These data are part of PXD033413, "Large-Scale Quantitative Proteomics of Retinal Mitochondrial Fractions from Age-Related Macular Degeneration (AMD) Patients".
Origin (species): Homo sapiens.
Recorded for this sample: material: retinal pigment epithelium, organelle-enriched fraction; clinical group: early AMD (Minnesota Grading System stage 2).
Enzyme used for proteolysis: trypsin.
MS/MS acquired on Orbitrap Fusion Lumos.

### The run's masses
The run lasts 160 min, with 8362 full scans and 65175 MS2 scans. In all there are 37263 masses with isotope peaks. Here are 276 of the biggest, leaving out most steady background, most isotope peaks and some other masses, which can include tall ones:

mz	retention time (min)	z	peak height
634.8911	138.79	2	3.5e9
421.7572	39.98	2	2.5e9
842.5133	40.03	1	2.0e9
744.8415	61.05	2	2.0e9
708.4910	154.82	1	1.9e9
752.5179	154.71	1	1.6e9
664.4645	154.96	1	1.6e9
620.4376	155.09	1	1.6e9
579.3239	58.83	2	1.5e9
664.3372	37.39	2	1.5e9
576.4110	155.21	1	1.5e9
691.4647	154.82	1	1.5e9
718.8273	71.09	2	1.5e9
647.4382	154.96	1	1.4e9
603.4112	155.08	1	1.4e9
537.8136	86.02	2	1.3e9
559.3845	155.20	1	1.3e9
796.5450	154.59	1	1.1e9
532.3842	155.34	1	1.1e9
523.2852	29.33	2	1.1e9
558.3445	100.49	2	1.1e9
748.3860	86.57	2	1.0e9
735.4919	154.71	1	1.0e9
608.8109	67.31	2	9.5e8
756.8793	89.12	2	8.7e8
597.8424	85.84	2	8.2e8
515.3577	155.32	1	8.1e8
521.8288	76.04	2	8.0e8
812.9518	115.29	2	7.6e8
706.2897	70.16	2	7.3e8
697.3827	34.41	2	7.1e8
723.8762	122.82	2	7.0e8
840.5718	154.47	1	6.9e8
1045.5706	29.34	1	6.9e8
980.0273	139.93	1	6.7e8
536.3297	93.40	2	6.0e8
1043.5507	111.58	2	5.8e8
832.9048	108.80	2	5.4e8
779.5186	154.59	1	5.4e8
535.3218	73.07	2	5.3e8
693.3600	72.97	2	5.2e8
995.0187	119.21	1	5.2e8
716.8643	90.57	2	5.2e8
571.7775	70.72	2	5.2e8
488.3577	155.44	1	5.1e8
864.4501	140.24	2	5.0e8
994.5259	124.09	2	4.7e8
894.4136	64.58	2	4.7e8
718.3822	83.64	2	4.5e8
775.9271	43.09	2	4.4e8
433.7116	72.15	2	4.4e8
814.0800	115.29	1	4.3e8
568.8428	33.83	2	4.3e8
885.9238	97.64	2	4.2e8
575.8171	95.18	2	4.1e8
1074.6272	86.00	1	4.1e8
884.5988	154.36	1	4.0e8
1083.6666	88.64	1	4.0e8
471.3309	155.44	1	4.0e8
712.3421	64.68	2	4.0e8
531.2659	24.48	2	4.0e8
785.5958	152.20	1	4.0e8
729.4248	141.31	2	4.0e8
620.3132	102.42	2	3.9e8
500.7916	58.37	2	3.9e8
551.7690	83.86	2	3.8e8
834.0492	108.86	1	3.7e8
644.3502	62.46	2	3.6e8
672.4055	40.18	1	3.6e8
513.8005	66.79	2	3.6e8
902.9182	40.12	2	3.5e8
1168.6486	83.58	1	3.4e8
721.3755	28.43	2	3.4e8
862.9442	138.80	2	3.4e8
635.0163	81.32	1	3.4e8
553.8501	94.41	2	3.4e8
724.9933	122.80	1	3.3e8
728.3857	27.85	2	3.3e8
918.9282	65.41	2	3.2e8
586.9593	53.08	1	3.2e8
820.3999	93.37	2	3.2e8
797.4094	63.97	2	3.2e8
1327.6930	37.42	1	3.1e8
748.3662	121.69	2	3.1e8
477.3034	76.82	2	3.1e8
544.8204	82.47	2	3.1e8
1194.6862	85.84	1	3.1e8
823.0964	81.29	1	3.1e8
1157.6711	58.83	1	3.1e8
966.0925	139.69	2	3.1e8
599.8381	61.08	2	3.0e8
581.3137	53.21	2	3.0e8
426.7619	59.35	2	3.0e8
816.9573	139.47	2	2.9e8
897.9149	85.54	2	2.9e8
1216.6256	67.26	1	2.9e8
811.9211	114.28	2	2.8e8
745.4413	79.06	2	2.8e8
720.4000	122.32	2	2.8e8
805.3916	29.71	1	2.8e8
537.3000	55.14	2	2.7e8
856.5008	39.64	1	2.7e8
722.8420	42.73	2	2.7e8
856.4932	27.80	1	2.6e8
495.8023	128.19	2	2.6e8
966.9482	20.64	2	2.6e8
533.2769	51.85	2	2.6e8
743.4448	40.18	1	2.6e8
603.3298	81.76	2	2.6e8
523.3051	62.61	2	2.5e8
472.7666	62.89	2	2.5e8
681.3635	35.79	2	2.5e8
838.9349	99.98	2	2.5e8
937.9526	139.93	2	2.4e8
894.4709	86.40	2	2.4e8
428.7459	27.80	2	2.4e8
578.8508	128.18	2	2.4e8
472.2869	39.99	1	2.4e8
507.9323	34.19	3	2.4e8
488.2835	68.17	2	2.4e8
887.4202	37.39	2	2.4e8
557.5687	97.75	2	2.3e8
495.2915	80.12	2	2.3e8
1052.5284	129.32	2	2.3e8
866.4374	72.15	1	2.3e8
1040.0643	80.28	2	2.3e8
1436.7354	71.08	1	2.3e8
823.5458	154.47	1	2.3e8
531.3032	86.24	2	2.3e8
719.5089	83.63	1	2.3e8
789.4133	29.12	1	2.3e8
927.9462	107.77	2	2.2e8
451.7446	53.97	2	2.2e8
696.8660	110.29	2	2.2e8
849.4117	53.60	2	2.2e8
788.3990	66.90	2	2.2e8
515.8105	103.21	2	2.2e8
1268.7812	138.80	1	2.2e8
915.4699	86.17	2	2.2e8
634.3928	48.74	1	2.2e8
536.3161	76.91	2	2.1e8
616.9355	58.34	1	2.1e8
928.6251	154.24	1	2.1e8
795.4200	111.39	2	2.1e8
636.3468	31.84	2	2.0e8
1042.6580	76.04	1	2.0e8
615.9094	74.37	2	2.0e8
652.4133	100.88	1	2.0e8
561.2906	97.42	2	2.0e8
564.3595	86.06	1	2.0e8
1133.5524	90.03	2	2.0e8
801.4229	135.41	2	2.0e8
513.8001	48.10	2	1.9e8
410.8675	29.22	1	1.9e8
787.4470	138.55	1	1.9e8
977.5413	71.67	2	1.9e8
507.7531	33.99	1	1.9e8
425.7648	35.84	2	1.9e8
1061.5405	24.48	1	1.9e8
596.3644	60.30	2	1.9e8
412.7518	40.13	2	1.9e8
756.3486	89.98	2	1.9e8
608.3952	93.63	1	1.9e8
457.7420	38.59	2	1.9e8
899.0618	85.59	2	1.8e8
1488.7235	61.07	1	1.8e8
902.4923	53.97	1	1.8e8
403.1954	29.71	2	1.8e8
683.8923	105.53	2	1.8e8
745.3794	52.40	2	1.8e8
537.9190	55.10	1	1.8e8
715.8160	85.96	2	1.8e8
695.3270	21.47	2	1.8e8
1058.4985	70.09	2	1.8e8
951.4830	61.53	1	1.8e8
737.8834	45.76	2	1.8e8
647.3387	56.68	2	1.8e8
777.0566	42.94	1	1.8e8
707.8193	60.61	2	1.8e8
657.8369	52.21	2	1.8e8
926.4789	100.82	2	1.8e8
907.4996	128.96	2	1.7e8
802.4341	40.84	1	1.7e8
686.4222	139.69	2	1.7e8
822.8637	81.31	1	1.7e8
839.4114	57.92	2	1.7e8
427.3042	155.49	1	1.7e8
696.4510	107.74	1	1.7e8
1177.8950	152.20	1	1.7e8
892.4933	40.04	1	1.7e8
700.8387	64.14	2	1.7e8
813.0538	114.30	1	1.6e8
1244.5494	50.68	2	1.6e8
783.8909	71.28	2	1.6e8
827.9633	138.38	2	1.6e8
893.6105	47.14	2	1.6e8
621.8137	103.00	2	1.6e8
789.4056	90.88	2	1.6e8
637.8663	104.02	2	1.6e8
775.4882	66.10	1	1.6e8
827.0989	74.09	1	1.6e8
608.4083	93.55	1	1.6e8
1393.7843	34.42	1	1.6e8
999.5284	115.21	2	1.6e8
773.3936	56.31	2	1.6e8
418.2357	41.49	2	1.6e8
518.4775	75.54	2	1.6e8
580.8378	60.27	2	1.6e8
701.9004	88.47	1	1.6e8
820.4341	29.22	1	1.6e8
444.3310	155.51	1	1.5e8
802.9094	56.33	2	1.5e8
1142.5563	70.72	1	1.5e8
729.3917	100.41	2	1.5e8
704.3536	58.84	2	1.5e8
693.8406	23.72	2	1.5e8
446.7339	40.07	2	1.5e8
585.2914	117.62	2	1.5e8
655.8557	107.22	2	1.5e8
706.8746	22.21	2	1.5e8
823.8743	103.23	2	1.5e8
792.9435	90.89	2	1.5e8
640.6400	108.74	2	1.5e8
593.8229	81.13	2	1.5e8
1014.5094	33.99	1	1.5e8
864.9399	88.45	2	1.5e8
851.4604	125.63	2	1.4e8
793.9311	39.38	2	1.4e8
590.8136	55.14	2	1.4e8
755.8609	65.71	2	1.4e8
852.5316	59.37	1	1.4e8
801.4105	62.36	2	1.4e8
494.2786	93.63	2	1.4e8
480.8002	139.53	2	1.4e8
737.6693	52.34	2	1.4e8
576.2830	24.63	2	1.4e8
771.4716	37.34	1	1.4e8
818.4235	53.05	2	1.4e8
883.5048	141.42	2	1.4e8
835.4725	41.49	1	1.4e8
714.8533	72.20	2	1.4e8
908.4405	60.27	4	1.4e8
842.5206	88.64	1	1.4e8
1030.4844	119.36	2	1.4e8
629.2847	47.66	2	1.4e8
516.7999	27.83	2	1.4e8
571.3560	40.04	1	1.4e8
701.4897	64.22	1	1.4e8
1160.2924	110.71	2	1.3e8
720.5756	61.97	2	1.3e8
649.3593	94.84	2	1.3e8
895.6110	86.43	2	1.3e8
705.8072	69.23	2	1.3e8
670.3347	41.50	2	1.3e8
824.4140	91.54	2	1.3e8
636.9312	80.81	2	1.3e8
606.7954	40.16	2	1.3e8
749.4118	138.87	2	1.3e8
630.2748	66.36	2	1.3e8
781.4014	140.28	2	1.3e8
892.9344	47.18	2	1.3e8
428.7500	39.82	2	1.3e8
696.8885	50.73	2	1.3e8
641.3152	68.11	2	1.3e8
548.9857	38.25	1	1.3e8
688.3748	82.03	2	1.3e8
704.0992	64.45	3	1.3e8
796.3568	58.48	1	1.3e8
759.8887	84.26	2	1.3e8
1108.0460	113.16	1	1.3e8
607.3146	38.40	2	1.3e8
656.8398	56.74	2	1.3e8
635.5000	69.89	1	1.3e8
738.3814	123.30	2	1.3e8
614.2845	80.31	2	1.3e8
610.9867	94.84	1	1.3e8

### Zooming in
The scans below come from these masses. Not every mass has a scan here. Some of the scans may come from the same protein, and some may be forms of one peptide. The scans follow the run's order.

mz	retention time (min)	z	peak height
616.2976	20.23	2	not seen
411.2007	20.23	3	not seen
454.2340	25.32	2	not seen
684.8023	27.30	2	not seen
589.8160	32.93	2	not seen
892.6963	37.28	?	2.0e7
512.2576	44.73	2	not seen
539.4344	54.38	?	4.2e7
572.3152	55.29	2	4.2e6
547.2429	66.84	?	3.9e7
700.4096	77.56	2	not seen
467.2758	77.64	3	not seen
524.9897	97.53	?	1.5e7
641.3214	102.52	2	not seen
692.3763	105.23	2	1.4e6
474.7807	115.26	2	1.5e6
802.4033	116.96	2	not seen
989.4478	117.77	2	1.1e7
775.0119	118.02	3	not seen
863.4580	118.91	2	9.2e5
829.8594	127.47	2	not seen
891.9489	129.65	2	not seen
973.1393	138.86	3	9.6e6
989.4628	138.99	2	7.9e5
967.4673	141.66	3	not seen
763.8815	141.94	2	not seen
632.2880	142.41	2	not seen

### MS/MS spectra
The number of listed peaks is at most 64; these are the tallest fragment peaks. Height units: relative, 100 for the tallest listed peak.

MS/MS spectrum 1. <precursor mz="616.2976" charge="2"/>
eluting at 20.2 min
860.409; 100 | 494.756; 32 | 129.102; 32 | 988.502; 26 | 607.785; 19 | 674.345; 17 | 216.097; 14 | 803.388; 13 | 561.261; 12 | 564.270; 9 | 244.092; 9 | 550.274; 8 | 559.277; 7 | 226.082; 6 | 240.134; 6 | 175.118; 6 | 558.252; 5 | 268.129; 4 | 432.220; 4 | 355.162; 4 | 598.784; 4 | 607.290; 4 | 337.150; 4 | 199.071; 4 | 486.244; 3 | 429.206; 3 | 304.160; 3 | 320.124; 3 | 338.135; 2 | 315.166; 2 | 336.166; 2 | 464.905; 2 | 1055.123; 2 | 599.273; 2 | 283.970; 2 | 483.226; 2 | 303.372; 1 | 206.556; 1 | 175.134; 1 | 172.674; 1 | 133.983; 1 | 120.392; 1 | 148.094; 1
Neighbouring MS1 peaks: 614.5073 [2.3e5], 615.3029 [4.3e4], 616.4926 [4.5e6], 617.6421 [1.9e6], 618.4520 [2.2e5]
Labelled peaks: 175.118 is y1+ +R, 304.160 is y2+ +E, 432.220 is y3+ +Q, 561.261 is y4+ +E, 674.345 is y5+ +I, 803.388 is y6+ +E, 860.409 is y7+ +G, 988.502 is y8+ +K, 494.756 is y8++, 559.277 is y9++ +E, 244.092 is b2+ +NE, 429.206 is b4+ +KG, 558.252 is b5+ +E, 486.244 is y8-NH3++, 550.274 is y9-H2O++, 226.082 is b2-H2O+, 355.162 is b3-NH3+, 216.097 is a2+, 607.290 is parent-H2O++, 607.785 is parent-NH3++, 315.166 is internal EKG
Best hit: NEKGEIEQER, firm

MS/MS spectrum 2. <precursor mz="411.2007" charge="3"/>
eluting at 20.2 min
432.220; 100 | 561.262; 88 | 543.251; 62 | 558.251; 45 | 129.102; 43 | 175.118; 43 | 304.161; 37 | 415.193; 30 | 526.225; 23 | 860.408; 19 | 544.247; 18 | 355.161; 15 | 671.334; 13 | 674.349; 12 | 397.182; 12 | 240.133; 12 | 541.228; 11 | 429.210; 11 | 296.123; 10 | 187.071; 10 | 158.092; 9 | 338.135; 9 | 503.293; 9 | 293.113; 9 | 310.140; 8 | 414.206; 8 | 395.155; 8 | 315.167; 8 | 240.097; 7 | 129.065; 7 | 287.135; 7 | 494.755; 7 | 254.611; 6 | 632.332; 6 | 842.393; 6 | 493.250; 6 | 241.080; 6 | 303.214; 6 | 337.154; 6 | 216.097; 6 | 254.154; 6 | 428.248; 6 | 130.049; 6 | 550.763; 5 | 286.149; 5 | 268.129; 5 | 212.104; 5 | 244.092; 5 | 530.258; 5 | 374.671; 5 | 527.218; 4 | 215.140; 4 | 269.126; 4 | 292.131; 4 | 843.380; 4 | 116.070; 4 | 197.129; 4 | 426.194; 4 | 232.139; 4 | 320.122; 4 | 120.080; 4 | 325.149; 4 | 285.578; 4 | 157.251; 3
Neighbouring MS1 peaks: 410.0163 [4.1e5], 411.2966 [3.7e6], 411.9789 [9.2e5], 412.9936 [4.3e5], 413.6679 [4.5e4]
Same neutral mass as scan 1, at another charge and at about the same time. Recurring here: scan 1's b5+, y1+, y2+, y3+, y4+, y5+, y7+ and y8++.
Labelled peaks: 175.118 is y1+ +R, 304.161 is y2+ +E, 432.220 is y3+ +Q, 561.262 is y4+ +E, 674.349 is y5+ +I, 860.408 is y7+ +GE, 494.755 is y8++ +K, 244.092 is b2+ +NE, 429.210 is b4+ +KG, 558.251 is b5+ +E, 671.334 is b6+ +I, 158.092 is y1-NH3+, 286.149 is y2-H2O+, 287.135 is y2-NH3+, 414.206 is y3-H2O+, 415.193 is y3-NH3+, 543.251 is y4-H2O+, 842.393 is y7-H2O+, 843.380 is y7-NH3+, 550.763 is y9-NH3++, 355.161 is b3-NH3+, 541.228 is b5-NH3+, 216.097 is a2+, 530.258 is a5+, 187.071 is internal GE, 315.167 is internal EKG, 428.248 is internal KGEI
Best hit: NEKGEIEQER, firm

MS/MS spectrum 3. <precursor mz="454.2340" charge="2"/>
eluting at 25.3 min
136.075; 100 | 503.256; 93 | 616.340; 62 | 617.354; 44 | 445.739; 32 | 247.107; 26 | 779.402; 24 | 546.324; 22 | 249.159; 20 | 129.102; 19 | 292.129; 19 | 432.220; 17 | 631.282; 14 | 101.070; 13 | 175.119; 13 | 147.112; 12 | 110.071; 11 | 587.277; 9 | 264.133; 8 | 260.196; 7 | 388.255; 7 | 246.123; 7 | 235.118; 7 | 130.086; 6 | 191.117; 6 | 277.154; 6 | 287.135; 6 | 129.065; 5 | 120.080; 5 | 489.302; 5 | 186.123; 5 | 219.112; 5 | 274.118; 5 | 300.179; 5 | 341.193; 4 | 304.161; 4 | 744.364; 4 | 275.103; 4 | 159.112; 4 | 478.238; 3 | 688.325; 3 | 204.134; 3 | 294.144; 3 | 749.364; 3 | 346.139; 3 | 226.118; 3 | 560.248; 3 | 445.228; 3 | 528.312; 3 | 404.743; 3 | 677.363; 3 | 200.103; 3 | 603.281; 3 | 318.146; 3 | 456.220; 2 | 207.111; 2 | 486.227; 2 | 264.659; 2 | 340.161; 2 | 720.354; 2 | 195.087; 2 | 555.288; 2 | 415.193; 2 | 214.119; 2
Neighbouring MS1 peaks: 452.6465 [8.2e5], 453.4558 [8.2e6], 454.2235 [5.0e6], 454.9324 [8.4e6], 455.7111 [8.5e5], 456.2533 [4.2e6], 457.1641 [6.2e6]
Labelled peaks: 175.119 is y1+ +R, 304.161 is y2+ +E, 432.220 is y3+ +Q, 503.256 is y4+ +A, 616.340 is y5+ +L, 779.402 is y6+ +Y, 129.065 is b2+ +GA, 292.129 is b3+ +Y, 287.135 is y2-NH3+, 415.193 is y3-NH3+, 486.227 is y4-NH3+, 274.118 is b3-H2O+, 587.277 is b6-NH3+, 101.070 is a2+, 264.133 is a3+, 445.228 is parent-H2O++, 200.103 is internal AQ, 249.159 is internal YL-CO, 277.154 is internal YL, 136.075 is Imm-Y
Best hit: GAYLAQER, firm
Likely co-fragmented peptide: DKPHVNVGTIGHVDHGK, 4+, precursor 453.24. Ions: 147.112 is y1+, 204.134 is y2+, 341.193 is y3+, 456.220 is y4+, 478.238 is b4+, 555.288 is y5+, 749.364 is y7+

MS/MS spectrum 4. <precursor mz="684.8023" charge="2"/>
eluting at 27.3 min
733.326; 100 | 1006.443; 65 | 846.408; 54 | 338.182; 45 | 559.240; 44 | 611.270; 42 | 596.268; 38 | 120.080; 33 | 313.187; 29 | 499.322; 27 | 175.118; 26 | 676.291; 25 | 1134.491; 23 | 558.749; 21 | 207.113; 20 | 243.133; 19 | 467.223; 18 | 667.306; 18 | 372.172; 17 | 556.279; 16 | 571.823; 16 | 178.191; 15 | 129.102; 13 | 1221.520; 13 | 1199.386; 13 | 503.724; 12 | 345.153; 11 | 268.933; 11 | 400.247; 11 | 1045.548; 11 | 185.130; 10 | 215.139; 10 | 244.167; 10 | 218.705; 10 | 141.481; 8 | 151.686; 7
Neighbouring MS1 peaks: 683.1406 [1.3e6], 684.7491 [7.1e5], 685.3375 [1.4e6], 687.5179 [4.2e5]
Labelled peaks: 175.118 is y1+ +R, 338.182 is y2+ +Y, 467.223 is y3+ +E, 596.268 is y4+ +E, 733.326 is y5+ +H, 846.408 is y6+ +L, 1006.443 is y7+ +C(cam), 503.724 is y7++, 1134.491 is y8+ +Q, 1221.520 is y9+ +S, 611.270 is y9++, 558.749 is y8-H2O++, 559.240 is y8-NH3++, 345.153 is b3-H2O+, 207.113 is a2+, 676.291 is parent-NH3++, 120.080 is Imm-F
Best hit: FSQC(cam)LHEEYR, firm

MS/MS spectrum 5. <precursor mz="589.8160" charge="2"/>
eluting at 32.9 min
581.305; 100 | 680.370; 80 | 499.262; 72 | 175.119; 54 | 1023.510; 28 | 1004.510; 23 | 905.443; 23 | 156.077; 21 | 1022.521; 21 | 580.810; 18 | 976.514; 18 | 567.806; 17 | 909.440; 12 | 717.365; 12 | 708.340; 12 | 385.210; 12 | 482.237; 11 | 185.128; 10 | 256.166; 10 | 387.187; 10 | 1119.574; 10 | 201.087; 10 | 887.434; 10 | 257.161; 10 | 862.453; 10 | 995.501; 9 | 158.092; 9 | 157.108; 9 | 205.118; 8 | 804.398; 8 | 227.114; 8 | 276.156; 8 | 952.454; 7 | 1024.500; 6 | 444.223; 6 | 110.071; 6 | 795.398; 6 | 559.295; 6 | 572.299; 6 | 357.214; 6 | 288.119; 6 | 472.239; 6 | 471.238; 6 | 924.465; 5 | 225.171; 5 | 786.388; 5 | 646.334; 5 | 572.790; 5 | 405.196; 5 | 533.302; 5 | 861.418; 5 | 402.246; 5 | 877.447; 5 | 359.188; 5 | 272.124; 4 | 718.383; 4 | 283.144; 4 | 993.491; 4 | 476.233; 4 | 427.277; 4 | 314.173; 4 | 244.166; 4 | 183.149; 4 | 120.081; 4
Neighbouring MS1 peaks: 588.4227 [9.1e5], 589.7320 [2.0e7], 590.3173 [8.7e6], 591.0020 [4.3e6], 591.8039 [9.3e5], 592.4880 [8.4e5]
Labelled peaks: 175.119 is y1+ +R, 533.302 is y5+, 680.370 is y6+ +F, 795.398 is y7+ +D, 909.440 is y8+ +N, 1022.521 is y9+ +L, 499.262 is b4+, 646.334 is b5+ +F, 717.365 is b6+ +A, 359.188 is b6++, 804.398 is b7+ +S, 905.443 is b8+ +T, 1004.510 is b9+ +V, 157.108 is y1-H2O+, 158.092 is y1-NH3+, 257.161 is y2-NH3+, 482.237 is b4-NH3+, 786.388 is b7-H2O+, 887.434 is b8-H2O+, 444.223 is b8-H2O++, 877.447 is a8+, 976.514 is a9+, 580.810 is parent-H2O++, 581.305 is parent-NH3++, 120.081 is Imm-F
Best hit: RLNDFASTVR, firm

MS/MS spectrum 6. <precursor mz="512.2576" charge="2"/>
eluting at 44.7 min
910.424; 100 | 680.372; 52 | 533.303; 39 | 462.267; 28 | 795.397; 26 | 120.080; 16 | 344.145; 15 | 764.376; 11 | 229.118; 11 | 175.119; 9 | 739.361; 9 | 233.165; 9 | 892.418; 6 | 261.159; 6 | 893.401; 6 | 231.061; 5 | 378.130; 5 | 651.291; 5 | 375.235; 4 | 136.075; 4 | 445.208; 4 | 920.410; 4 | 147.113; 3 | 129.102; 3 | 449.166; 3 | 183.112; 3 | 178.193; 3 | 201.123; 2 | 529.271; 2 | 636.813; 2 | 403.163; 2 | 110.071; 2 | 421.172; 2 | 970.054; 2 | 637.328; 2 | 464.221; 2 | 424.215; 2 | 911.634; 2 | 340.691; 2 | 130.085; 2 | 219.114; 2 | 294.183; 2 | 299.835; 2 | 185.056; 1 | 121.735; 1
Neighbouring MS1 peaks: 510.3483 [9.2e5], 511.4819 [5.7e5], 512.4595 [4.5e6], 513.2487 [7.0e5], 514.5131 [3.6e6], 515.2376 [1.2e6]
Compared with scan 5, the neutral mass is about 155.12 Da lighter. The peaks in common include that scan's y1+, y5+, y6+ and y7+. Moved by the same mass: that scan's b4+ to 344.145 (b3+ here).
Labelled peaks: 175.119 is y1+ +R, 375.235 is y3+ +TV, 462.267 is y4+ +S, 533.303 is y5+ +A, 680.372 is y6+ +F, 340.691 is y6++, 795.397 is y7+ +D, 910.424 is y8+ +N(deam), 229.118 is b2+ +LN(deam), 344.145 is b3+ +D, 892.418 is y8-H2O+, 893.401 is y8-NH3+, 201.123 is a2+, 219.114 is internal FA, 231.061 is internal N(deam)D, 378.130 is internal N(deam)DF, 421.172 is internal DFAS, 449.166 is internal N(deam)DFA, 120.080 is Imm-F
Best hit: LN(deam)DFASTVR, firm

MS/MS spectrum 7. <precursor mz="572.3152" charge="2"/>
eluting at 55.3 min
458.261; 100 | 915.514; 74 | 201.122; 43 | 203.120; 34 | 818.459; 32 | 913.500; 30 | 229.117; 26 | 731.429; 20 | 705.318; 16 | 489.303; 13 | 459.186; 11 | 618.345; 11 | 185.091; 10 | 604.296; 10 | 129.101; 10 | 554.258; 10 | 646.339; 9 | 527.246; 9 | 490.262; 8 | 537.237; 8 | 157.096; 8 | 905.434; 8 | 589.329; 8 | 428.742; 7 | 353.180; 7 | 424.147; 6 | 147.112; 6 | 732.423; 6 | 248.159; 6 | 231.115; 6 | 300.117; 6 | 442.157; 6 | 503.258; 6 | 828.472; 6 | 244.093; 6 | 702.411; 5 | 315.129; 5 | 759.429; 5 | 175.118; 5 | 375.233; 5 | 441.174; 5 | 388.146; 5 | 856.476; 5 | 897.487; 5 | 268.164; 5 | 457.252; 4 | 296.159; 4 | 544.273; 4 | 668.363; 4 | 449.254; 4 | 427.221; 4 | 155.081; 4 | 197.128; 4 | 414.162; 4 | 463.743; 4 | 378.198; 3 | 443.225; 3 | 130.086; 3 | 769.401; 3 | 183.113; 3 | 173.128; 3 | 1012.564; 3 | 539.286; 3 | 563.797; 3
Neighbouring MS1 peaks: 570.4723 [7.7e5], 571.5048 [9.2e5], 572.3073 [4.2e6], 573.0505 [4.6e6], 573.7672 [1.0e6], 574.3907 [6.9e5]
Labelled peaks: 147.112 is y1+ +K, 248.159 is y2+ +T, 489.303 is y5+ +GAL, 618.345 is y6+ +E, 731.429 is y7+ +L, 818.459 is y8+ +S, 915.514 is y9+ +P, 458.261 is y9++, 229.117 is b2+ +VE, 129.101 is y1-H2O+, 130.086 is y1-NH3+, 449.254 is y9-H2O++, 201.122 is a2+, 157.096 is internal PS-CO, 185.091 is internal PS, 427.221 is internal EPSL
Best hit: VEPSLEGALTK, firm
Likely co-fragmented peptide: QISNLQQSISDAEQR, 3+, precursor 572.95. Ions: 175.118 is y1+, 443.225 is b4+, 503.258 is y4+, 705.318 is y6+, 905.434 is y8+

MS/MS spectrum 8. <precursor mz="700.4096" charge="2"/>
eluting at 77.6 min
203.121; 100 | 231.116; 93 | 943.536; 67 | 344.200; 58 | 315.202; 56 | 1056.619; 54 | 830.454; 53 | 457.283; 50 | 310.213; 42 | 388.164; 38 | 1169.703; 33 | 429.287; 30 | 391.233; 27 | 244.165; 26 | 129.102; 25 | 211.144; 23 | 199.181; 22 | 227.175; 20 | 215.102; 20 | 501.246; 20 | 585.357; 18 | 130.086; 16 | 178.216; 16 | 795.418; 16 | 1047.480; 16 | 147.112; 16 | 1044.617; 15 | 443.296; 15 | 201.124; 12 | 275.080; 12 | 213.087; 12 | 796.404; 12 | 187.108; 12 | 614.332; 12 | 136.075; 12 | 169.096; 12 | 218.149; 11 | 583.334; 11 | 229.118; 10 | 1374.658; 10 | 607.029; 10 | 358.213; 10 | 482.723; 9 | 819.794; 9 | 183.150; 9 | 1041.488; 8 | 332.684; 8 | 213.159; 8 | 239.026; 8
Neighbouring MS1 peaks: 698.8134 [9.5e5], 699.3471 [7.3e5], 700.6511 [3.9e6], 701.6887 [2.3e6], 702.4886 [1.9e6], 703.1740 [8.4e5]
Labelled peaks: 147.112 is y1+ +K, 218.149 is y2+ +A, 315.202 is y3+ +P, 443.296 is y4+ +K, 830.454 is y7+ +C(cam)NL, 943.536 is y8+ +L, 1056.619 is y9+ +L, 1169.703 is y10+ +I, 585.357 is y10++, 231.116 is b2+ +MV, 344.200 is b3+ +I, 457.283 is b4+ +L, 129.102 is y1-H2O+, 130.086 is y1-NH3+, 201.124 is y2-NH3+, 203.121 is a2+, 429.287 is a4+, 169.096 is internal PA, 199.181 is internal IL-CO, 213.159 is internal VI, 227.175 is internal IL, 275.080 is internal C(cam)N, 388.164 is internal LC(cam)N, 501.246 is internal LLC(cam)N
Best hit: MVILLC(cam)NLKPAK, firm

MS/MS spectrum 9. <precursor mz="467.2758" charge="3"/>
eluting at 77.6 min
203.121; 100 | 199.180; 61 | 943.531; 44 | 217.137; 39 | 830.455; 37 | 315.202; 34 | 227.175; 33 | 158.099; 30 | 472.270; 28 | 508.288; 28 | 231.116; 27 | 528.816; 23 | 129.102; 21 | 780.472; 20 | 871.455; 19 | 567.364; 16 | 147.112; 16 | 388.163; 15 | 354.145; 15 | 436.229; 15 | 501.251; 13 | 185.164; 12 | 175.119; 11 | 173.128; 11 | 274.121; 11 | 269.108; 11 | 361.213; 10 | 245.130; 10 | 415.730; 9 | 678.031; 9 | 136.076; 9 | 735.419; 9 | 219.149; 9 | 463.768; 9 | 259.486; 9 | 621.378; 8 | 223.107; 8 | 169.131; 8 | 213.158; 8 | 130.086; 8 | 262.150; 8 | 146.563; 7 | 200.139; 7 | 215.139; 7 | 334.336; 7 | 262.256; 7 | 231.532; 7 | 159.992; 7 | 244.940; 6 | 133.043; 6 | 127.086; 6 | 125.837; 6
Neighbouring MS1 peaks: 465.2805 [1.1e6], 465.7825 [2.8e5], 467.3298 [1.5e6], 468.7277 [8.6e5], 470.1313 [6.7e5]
The same neutral mass as scan 8, in a different charge state and at about the same time. The peaks in common include that scan's b2+, y1+, y3+, y7+ and y8+.
Labelled peaks: 147.112 is y1+ +K, 315.202 is y3+ +PA, 830.455 is y7+, 415.730 is y7++, 943.531 is y8+ +L, 472.270 is y8++, 528.816 is y9++ +L, 231.116 is b2+ +MV, 129.102 is y1-H2O+, 130.086 is y1-NH3+, 200.139 is y2-H2O+, 203.121 is a2+, 388.163 is internal LC(cam)N, 501.251 is internal LLC(cam)N, 133.043 is Imm-C(cam)
Best hit: MVILLC(cam)NLKPAK, firm

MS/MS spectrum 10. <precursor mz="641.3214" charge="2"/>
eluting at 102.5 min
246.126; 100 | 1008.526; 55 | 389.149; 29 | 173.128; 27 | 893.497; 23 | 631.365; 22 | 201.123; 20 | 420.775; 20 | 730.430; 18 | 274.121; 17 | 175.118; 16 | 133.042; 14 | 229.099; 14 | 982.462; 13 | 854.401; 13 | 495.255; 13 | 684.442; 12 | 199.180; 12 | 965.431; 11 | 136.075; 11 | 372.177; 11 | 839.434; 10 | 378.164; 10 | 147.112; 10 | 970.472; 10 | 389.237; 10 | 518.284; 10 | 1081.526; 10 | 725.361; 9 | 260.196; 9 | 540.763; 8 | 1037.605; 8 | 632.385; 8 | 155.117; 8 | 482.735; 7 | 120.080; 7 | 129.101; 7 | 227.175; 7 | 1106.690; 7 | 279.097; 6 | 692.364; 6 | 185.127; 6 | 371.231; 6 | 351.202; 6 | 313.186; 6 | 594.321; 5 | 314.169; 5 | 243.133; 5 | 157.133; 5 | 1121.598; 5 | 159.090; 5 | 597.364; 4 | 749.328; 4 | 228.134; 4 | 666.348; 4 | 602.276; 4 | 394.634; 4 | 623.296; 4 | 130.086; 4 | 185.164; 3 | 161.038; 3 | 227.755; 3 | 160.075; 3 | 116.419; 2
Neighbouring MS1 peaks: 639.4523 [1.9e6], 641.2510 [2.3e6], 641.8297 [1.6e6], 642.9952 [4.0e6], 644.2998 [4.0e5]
Labelled peaks: 147.112 is y1+ +K, 260.196 is y2+ +L, 389.237 is y3+ +E, 518.284 is y4+ +E, 631.365 is y5+ +L, 730.430 is y6+ +V, 893.497 is y7+ +Y, 1008.526 is y8+ +D, 1121.598 is y9+ +L, 274.121 is b2+ +C(cam)L, 389.149 is b3+ +D, 129.101 is y1-H2O+, 130.086 is y1-NH3+, 371.231 is y3-H2O+, 133.042 is a1+, 246.126 is a2+, 243.133 is internal LE, 279.097 is internal DY, 372.177 is internal LEE, 378.164 is internal DYV, 136.075 is Imm-Y
Best hit: C(cam)LDYVLEELK, firm

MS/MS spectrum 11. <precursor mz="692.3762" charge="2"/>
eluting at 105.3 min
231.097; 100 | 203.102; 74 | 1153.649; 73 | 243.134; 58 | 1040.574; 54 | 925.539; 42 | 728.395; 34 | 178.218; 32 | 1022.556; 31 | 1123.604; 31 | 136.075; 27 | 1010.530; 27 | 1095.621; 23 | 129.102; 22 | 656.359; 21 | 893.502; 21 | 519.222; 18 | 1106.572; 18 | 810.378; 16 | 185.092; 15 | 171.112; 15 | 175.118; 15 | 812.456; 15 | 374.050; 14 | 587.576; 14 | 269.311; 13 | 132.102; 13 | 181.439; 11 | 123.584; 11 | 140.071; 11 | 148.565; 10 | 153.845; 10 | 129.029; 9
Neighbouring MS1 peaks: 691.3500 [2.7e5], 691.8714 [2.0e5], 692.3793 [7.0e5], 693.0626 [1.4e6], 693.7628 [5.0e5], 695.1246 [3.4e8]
Labelled peaks: 132.102 is y1+ +L, 656.359 is y6+, 812.456 is y7+ +R, 925.539 is y8+ +L, 1040.574 is y9+ +D, 1153.649 is y10+ +L, 231.097 is b2+ +TE, 728.395 is b6+, 1010.530 is b9+ +PQG, 1123.604 is b10+ +L, 243.134 is y2-H2O+, 1022.556 is y9-H2O+, 1106.572 is b10-NH3+, 203.102 is a2+, 171.112 is internal GL
Best hit: TELDLRPQGLEL, firm

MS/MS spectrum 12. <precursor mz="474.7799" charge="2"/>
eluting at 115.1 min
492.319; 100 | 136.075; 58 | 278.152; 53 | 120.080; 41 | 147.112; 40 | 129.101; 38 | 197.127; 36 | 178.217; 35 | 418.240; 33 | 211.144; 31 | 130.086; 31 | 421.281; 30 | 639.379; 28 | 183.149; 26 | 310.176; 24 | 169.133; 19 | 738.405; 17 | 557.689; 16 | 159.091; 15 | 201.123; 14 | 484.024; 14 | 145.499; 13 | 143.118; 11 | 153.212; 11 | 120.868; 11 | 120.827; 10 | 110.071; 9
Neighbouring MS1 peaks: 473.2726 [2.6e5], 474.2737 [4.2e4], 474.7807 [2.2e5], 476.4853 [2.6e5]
Labelled peaks: 147.112 is y1+ +K, 310.176 is y2+ +Y, 738.405 is y6+, 418.240 is y7++ +P, 211.144 is b2+ +IP, 492.319 is b5+ +PAL, 639.379 is b6+ +F, 129.101 is y1-H2O+, 130.086 is y1-NH3+, 183.149 is a2+, 120.080 is Imm-F, 136.075 is Imm-Y
Best hit: IPPALFYK, firm

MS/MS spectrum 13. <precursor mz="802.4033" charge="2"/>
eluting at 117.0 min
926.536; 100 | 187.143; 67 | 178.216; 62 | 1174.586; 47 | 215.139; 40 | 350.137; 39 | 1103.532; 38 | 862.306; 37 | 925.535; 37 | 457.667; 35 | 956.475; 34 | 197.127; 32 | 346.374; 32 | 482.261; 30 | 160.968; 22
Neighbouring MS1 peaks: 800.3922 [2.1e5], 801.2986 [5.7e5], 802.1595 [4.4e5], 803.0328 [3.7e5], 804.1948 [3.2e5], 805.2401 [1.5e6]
Labelled peaks: 482.261 is y4+, 956.475 is y8+, 1103.532 is y9+ +F, 1174.586 is y10+ +A, 215.139 is b2+ +LT, 197.127 is b2-H2O+, 187.143 is a2+
Best hit: LTSQAFIETMFTSK, good

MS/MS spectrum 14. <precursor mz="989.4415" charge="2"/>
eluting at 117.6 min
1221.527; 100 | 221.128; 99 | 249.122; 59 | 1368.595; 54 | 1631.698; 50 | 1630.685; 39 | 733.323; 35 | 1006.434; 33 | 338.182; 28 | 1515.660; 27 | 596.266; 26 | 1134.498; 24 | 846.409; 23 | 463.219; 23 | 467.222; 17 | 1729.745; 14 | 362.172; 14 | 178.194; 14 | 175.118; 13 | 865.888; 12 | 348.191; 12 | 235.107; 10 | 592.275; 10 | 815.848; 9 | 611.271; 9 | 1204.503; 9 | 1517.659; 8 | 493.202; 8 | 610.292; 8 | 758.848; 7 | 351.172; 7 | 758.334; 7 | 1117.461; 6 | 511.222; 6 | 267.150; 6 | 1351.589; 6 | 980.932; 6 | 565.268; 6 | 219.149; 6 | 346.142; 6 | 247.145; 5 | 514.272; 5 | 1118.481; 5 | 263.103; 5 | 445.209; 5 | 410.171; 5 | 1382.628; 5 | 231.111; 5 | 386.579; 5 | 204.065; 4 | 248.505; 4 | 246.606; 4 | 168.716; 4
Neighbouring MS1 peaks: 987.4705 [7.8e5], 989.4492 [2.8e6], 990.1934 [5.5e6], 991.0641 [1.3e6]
Compared with scan 4, this peptide measures about 609.28 Da heavier. Shared peaks include scan 4's y3+, y4+, y5+, y6+, y7+, y8+, y9+ and y9++.
Labelled peaks: 175.118 is y1+ +R, 338.182 is y2+ +Y, 467.222 is y3+ +E, 596.266 is y4+ +E, 733.323 is y5+ +H, 846.409 is y6+ +L, 1006.434 is y7+ +C(cam), 1134.498 is y8+ +Q, 1221.527 is y9+ +S, 611.271 is y9++, 1368.595 is y10+ +F, 1515.660 is y11+ +F, 758.334 is y11++, 1630.685 is y12+ +D, 815.848 is y12++, 1729.745 is y13+ +V, 249.122 is b2+ +TF, 348.191 is b3+ +V, 463.219 is b4+ +D, 610.292 is b5+ +F, 1382.628 is b11+, 1117.461 is y8-NH3+, 1204.503 is y9-NH3+, 231.111 is b2-H2O+, 445.209 is b4-H2O+, 592.275 is b5-H2O+, 221.128 is a2+, 980.932 is parent-NH3++, 219.149 is internal FV-CO, 235.107 is internal FS, 247.145 is internal FV, 263.103 is internal DF, 362.172 is internal FVD, 410.171 is internal DFF, 1631.698 is y12+ iso1
Best hit: TFVDFFSQC(cam)LHEEYR, firm

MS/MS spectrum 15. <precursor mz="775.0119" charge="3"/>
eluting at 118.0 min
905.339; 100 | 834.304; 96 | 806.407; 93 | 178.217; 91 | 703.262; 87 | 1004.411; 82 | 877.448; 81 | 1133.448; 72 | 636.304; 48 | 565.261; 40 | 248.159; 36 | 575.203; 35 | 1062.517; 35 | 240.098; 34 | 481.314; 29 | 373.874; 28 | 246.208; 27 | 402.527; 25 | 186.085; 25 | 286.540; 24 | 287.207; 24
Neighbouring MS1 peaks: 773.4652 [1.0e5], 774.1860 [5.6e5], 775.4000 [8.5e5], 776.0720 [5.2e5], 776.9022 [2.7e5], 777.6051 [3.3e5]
Labelled peaks: 248.159 is y2+ +TK, 565.261 is y5+ +AMD, 636.304 is y6+ +A, 806.407 is y8+ +GL, 877.448 is y9+ +A, 1062.517 is y11+ +GQ, 575.203 is b4+, 703.262 is b5+ +Q, 834.304 is b6+ +M, 905.339 is b7+ +A, 1004.411 is b8+ +V, 1133.448 is b9+ +E, 186.085 is internal QG
Best hit: C(pyrocam)FFHQMAVEQGQAGLAAMDTK, fair

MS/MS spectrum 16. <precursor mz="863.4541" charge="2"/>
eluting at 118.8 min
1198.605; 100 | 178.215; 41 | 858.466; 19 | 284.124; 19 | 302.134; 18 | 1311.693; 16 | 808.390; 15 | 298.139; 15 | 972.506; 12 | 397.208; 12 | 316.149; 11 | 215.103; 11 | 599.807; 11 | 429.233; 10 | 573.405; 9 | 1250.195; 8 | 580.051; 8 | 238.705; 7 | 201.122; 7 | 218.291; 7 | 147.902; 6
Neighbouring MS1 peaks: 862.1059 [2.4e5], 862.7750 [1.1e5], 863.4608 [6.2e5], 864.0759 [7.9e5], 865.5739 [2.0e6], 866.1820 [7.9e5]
Labelled peaks: 858.466 is y7+, 972.506 is y8+ +N, 1198.605 is y10+ +PE, 599.807 is y10++, 1311.693 is y11+ +L, 215.103 is b2+ +VD, 302.134 is b3+ +S, 284.124 is b3-H2O+, 397.208 is b4-H2O+, 201.122 is internal SL, 298.139 is internal DSL-H2O, 316.149 is internal DSL, 429.233 is internal DSLL
Best hit: VDSLLPENPLQEPFK, good

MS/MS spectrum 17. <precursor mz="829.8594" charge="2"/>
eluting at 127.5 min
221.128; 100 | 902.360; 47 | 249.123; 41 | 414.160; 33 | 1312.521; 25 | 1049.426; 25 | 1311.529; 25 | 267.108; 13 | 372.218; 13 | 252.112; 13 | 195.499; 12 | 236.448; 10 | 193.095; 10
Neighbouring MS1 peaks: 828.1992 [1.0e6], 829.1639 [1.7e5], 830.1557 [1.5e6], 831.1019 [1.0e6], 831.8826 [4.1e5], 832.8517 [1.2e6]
Relative to scan 14, the neutral mass is about 319.16 Da lighter. Recurring here: that scan's b2+. Moved by the same mass: scan 14's y5+ to 414.160 (y3+ here), y9+ to 902.360 (y7+ here), y10+ to 1049.426 (y8+ here), y12+ to 1311.529 (y10+ here).
Labelled peaks: 414.160 is y3+ +HEE, 902.360 is y7+, 1049.426 is y8+ +F, 1311.529 is y10+ +DF, 249.123 is b2+ +TF, 221.128 is a2+, 267.108 is internal HE
Best hit: TFVDFFSQC(cam)LHEE, good

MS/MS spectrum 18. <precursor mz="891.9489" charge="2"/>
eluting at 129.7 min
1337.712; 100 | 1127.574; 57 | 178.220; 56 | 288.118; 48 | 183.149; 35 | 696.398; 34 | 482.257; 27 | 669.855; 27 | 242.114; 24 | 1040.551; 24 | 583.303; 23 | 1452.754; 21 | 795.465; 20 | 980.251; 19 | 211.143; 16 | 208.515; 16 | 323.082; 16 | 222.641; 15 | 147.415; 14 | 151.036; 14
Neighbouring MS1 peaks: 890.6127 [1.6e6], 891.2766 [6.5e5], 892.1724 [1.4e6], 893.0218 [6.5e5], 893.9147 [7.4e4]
Labelled peaks: 482.257 is y4+, 583.303 is y5+ +T, 696.398 is y6+ +L, 795.465 is y7+ +V, 1040.551 is y9+ +NM, 1127.574 is y10+ +S, 1337.712 is y12+ +PL, 1452.754 is y13+ +D, 242.114 is b3-H2O+, 183.149 is internal PL-CO, 211.143 is internal PL, 288.118 is internal TAD
Best hit: ASTADPLSNMVLTFSTK, firm

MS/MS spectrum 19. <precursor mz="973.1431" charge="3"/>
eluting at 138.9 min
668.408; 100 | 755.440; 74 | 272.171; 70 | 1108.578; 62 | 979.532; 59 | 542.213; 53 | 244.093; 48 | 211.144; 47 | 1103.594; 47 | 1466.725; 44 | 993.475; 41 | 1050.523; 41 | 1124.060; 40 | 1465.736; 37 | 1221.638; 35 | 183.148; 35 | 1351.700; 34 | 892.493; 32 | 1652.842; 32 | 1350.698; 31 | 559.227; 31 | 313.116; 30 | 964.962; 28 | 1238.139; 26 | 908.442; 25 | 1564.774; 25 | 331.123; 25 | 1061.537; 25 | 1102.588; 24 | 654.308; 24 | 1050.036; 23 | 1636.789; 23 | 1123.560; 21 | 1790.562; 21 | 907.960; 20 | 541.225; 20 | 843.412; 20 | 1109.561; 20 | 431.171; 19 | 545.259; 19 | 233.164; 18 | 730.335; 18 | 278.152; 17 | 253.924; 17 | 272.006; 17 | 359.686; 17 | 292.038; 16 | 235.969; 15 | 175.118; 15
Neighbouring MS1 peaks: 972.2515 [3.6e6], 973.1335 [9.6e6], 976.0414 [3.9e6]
Labelled peaks: 175.118 is y1+ +R, 272.171 is y2+ +P, 668.408 is y6+, 755.440 is y7+ +S, 892.493 is y8+ +H, 979.532 is y9+ +S, 1108.578 is y10+ +E, 1221.638 is y11+ +L, 1350.698 is y12+ +E, 1465.736 is y13+ +D, 1564.774 is y14+ +V, 907.960 is y16++ +YS, 964.962 is y17++ +N, 993.475 is y18++ +G, 1050.036 is y19++ +L, 1123.560 is y20++ +F, 244.093 is b2+ +QD, 331.123 is b3+ +S, 559.227 is b5+ +ID, 313.116 is b3-H2O+, 541.225 is b5-H2O+, 542.213 is b5-NH3+, 654.308 is b6-H2O+, 183.148 is internal PL-CO, 211.144 is internal PL, 1124.060 is y20++ iso1, 1351.700 is y12+ iso1
Best hit: QDSIDLFLGNYSVDELESHSPLSVPR, firm

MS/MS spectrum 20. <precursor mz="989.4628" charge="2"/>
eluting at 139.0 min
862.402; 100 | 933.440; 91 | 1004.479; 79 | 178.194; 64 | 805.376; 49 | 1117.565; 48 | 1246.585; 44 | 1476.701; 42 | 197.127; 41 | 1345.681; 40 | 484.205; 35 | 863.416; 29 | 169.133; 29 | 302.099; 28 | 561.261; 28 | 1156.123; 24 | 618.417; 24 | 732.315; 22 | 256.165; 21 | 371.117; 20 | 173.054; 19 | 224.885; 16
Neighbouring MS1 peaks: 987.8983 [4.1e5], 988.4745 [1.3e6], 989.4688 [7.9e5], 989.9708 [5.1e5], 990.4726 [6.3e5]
Labelled peaks: 561.261 is y5+, 805.376 is y7+ +PF, 862.402 is y8+ +G, 933.440 is y9+ +A, 1004.479 is y10+ +A, 1117.565 is y11+ +L, 1246.585 is y12+ +E, 1345.681 is y13+ +V, 1476.701 is y14+ +M, 173.054 is b2+ +N(deam)G, 302.099 is b3+ +E, 732.315 is b7+, 371.117 is b4-H2O+, 484.205 is b5-H2O+, 256.165 is internal LAA
Best hit: N(deam)GESIMVELAAGPFGNNEK, firm

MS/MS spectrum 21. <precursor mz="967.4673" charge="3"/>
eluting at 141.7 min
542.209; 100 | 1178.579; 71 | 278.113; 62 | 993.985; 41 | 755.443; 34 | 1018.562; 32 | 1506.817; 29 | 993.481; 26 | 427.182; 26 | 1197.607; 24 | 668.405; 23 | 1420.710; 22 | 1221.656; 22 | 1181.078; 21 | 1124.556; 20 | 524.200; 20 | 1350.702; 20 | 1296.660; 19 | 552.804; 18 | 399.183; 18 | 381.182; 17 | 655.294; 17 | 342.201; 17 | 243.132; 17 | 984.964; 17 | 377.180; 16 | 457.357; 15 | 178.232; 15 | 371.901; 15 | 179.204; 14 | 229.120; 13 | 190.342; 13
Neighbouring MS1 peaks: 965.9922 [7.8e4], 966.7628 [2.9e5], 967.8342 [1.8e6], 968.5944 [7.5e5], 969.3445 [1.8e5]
Relative to scan 19, this peptide measures about 17.03 Da lighter. Shared peaks include scan 19's y6+, y7+, y11+, y12+ and y18++. Shifted by that mass: scan 19's b5+ to 542.209.
Labelled peaks: 668.405 is y6+, 755.443 is y7+ +S, 1221.656 is y11+, 1350.702 is y12+ +E, 993.481 is y18++, 427.182 is b4+, 542.209 is b5+ +D, 655.294 is b6+ +L, 984.964 is y18-NH3++, 524.200 is b5-H2O+, 342.201 is internal IDL, 993.985 is y18++ iso1
Best hit: (pyro)-QDSIDLFLGNYSVDELESHSPLSVPR, good

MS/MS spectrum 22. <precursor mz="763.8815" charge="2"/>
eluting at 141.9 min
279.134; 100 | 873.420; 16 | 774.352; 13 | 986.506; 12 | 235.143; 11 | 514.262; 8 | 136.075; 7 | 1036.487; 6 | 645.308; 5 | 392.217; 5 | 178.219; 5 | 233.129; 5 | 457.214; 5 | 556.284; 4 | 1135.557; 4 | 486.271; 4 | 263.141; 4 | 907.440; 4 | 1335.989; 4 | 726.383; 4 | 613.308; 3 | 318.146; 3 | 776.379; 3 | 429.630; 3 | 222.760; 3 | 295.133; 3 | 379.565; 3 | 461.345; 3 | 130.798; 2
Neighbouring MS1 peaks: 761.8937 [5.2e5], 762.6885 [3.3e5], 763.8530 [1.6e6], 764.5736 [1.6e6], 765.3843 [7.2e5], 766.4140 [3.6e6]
Labelled peaks: 279.134 is y2+ +PY, 392.217 is y3+ +L, 263.141 is b2+ +YV, 907.440 is b8+, 1036.487 is b9+ +E, 1135.557 is b10+ +V, 986.506 is y9-H2O+, 235.143 is a2+, 318.146 is internal PYG, 457.214 is internal PVME, 556.284 is internal PVMEV, 645.308 is internal PYGPVM, 136.075 is Imm-Y
Best hit: YVPYGPVMEVLPY, good

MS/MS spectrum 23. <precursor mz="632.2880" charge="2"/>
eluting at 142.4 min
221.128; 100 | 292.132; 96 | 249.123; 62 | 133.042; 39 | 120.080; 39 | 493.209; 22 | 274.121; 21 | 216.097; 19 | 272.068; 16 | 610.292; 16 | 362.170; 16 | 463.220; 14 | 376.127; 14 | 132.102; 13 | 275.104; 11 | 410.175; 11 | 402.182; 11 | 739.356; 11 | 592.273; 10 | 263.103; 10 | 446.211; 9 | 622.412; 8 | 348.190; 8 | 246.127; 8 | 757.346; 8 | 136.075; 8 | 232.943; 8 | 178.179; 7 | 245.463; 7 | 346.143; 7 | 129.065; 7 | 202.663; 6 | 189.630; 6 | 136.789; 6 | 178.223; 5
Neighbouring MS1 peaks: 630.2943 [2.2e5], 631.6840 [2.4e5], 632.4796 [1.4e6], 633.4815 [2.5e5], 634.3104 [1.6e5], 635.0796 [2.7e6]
Relative to scan 14, this peptide measures about 714.31 Da lighter. Recurring here: that scan's b2+, b3+, b4+ and b5+. Moved by the same mass: that scan's y6+ to 132.102 (y1+ here), y7+ to 292.132 (y2+ here).
Labelled peaks: 132.102 is y1+ +L, 292.132 is y2+ +C(cam), 249.123 is b2+ +TF, 348.190 is b3+ +V, 463.220 is b4+ +D, 610.292 is b5+ +F, 757.346 is b6+ +F, 274.121 is y2-H2O+, 402.182 is y3-H2O+, 592.273 is b5-H2O+, 739.356 is b6-H2O+, 221.128 is a2+, 216.097 is internal SQ, 263.103 is internal DF, 362.170 is internal FVD, 376.127 is internal SQC(cam), 120.080 is Imm-F, 133.042 is Imm-C(cam)
Best hit: TFVDFFSQC(cam)L, firm

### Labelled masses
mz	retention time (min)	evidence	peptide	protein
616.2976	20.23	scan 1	NEKGEIEQER	ATP2B2 (or a close relative)
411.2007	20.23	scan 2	NEKGEIEQER	ATP2B2 (or a close relative)
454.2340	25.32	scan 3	GAYLAQER	PRODH
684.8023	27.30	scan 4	FSQC(cam)LHEEYR	HSD17B12
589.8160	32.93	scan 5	RLNDFASTVR	COX5A
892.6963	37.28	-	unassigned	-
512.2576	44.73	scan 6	LN(deam)DFASTVR	COX5A
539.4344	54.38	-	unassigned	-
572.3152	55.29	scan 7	VEPSLEGALTK	ERMN
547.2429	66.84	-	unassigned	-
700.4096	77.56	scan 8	MVILLC(cam)NLKPAK	AIMP1
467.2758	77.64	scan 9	MVILLC(cam)NLKPAK	AIMP1
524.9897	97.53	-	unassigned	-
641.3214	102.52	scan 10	C(cam)LDYVLEELK	PRODH
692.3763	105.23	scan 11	TELDLRPQGLEL	ICAM1
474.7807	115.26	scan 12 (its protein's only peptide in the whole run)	IPPALFYK	TASOR (rests on one peptide)
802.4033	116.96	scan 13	LTSQAFIETMFTSK	XPNPEP3
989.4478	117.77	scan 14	TFVDFFSQC(cam)LHEEYR	HSD17B12
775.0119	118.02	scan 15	C(pyrocam)FFHQMAVEQGQAGLAAMDTK (uncertain)	PRODH, if the peptide is right
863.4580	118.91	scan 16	VDSLLPENPLQEPFK	MSMO1
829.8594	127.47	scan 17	TFVDFFSQC(cam)LHEE	HSD17B12
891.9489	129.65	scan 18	ASTADPLSNMVLTFSTK	NDUFS4
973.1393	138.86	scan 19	QDSIDLFLGNYSVDELESHSPLSVPR	SACM1L
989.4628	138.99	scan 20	N(deam)GESIMVELAAGPFGNNEK	SPPL2A
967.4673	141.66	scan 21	(pyro)-QDSIDLFLGNYSVDELESHSPLSVPR	SACM1L
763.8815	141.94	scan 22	YVPYGPVMEVLPY	PRODH
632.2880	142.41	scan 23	TFVDFFSQC(cam)L	HSD17B12

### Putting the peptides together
- Scans 3, 10 and 22: 3 peptides of Proline dehydrogenase 1, mitochondrial (PRODH, O43272). These scans cover residues 444-451, 477-486 and 548-560 of its 600 residues. Scan 15 may belong here too.
- Scans 4, 14, 17 and 23: 4 peptides of Very-long-chain 3-oxoacyl-CoA reductase (HSD17B12, Q53GQ0). These scans cover residues 207-221 of its 312 residues.
- Scans 5 and 6: 2 peptides of Cytochrome c oxidase subunit 5A, mitochondrial (COX5A, P20674). These scans cover residues 98-107 of its 150 residues.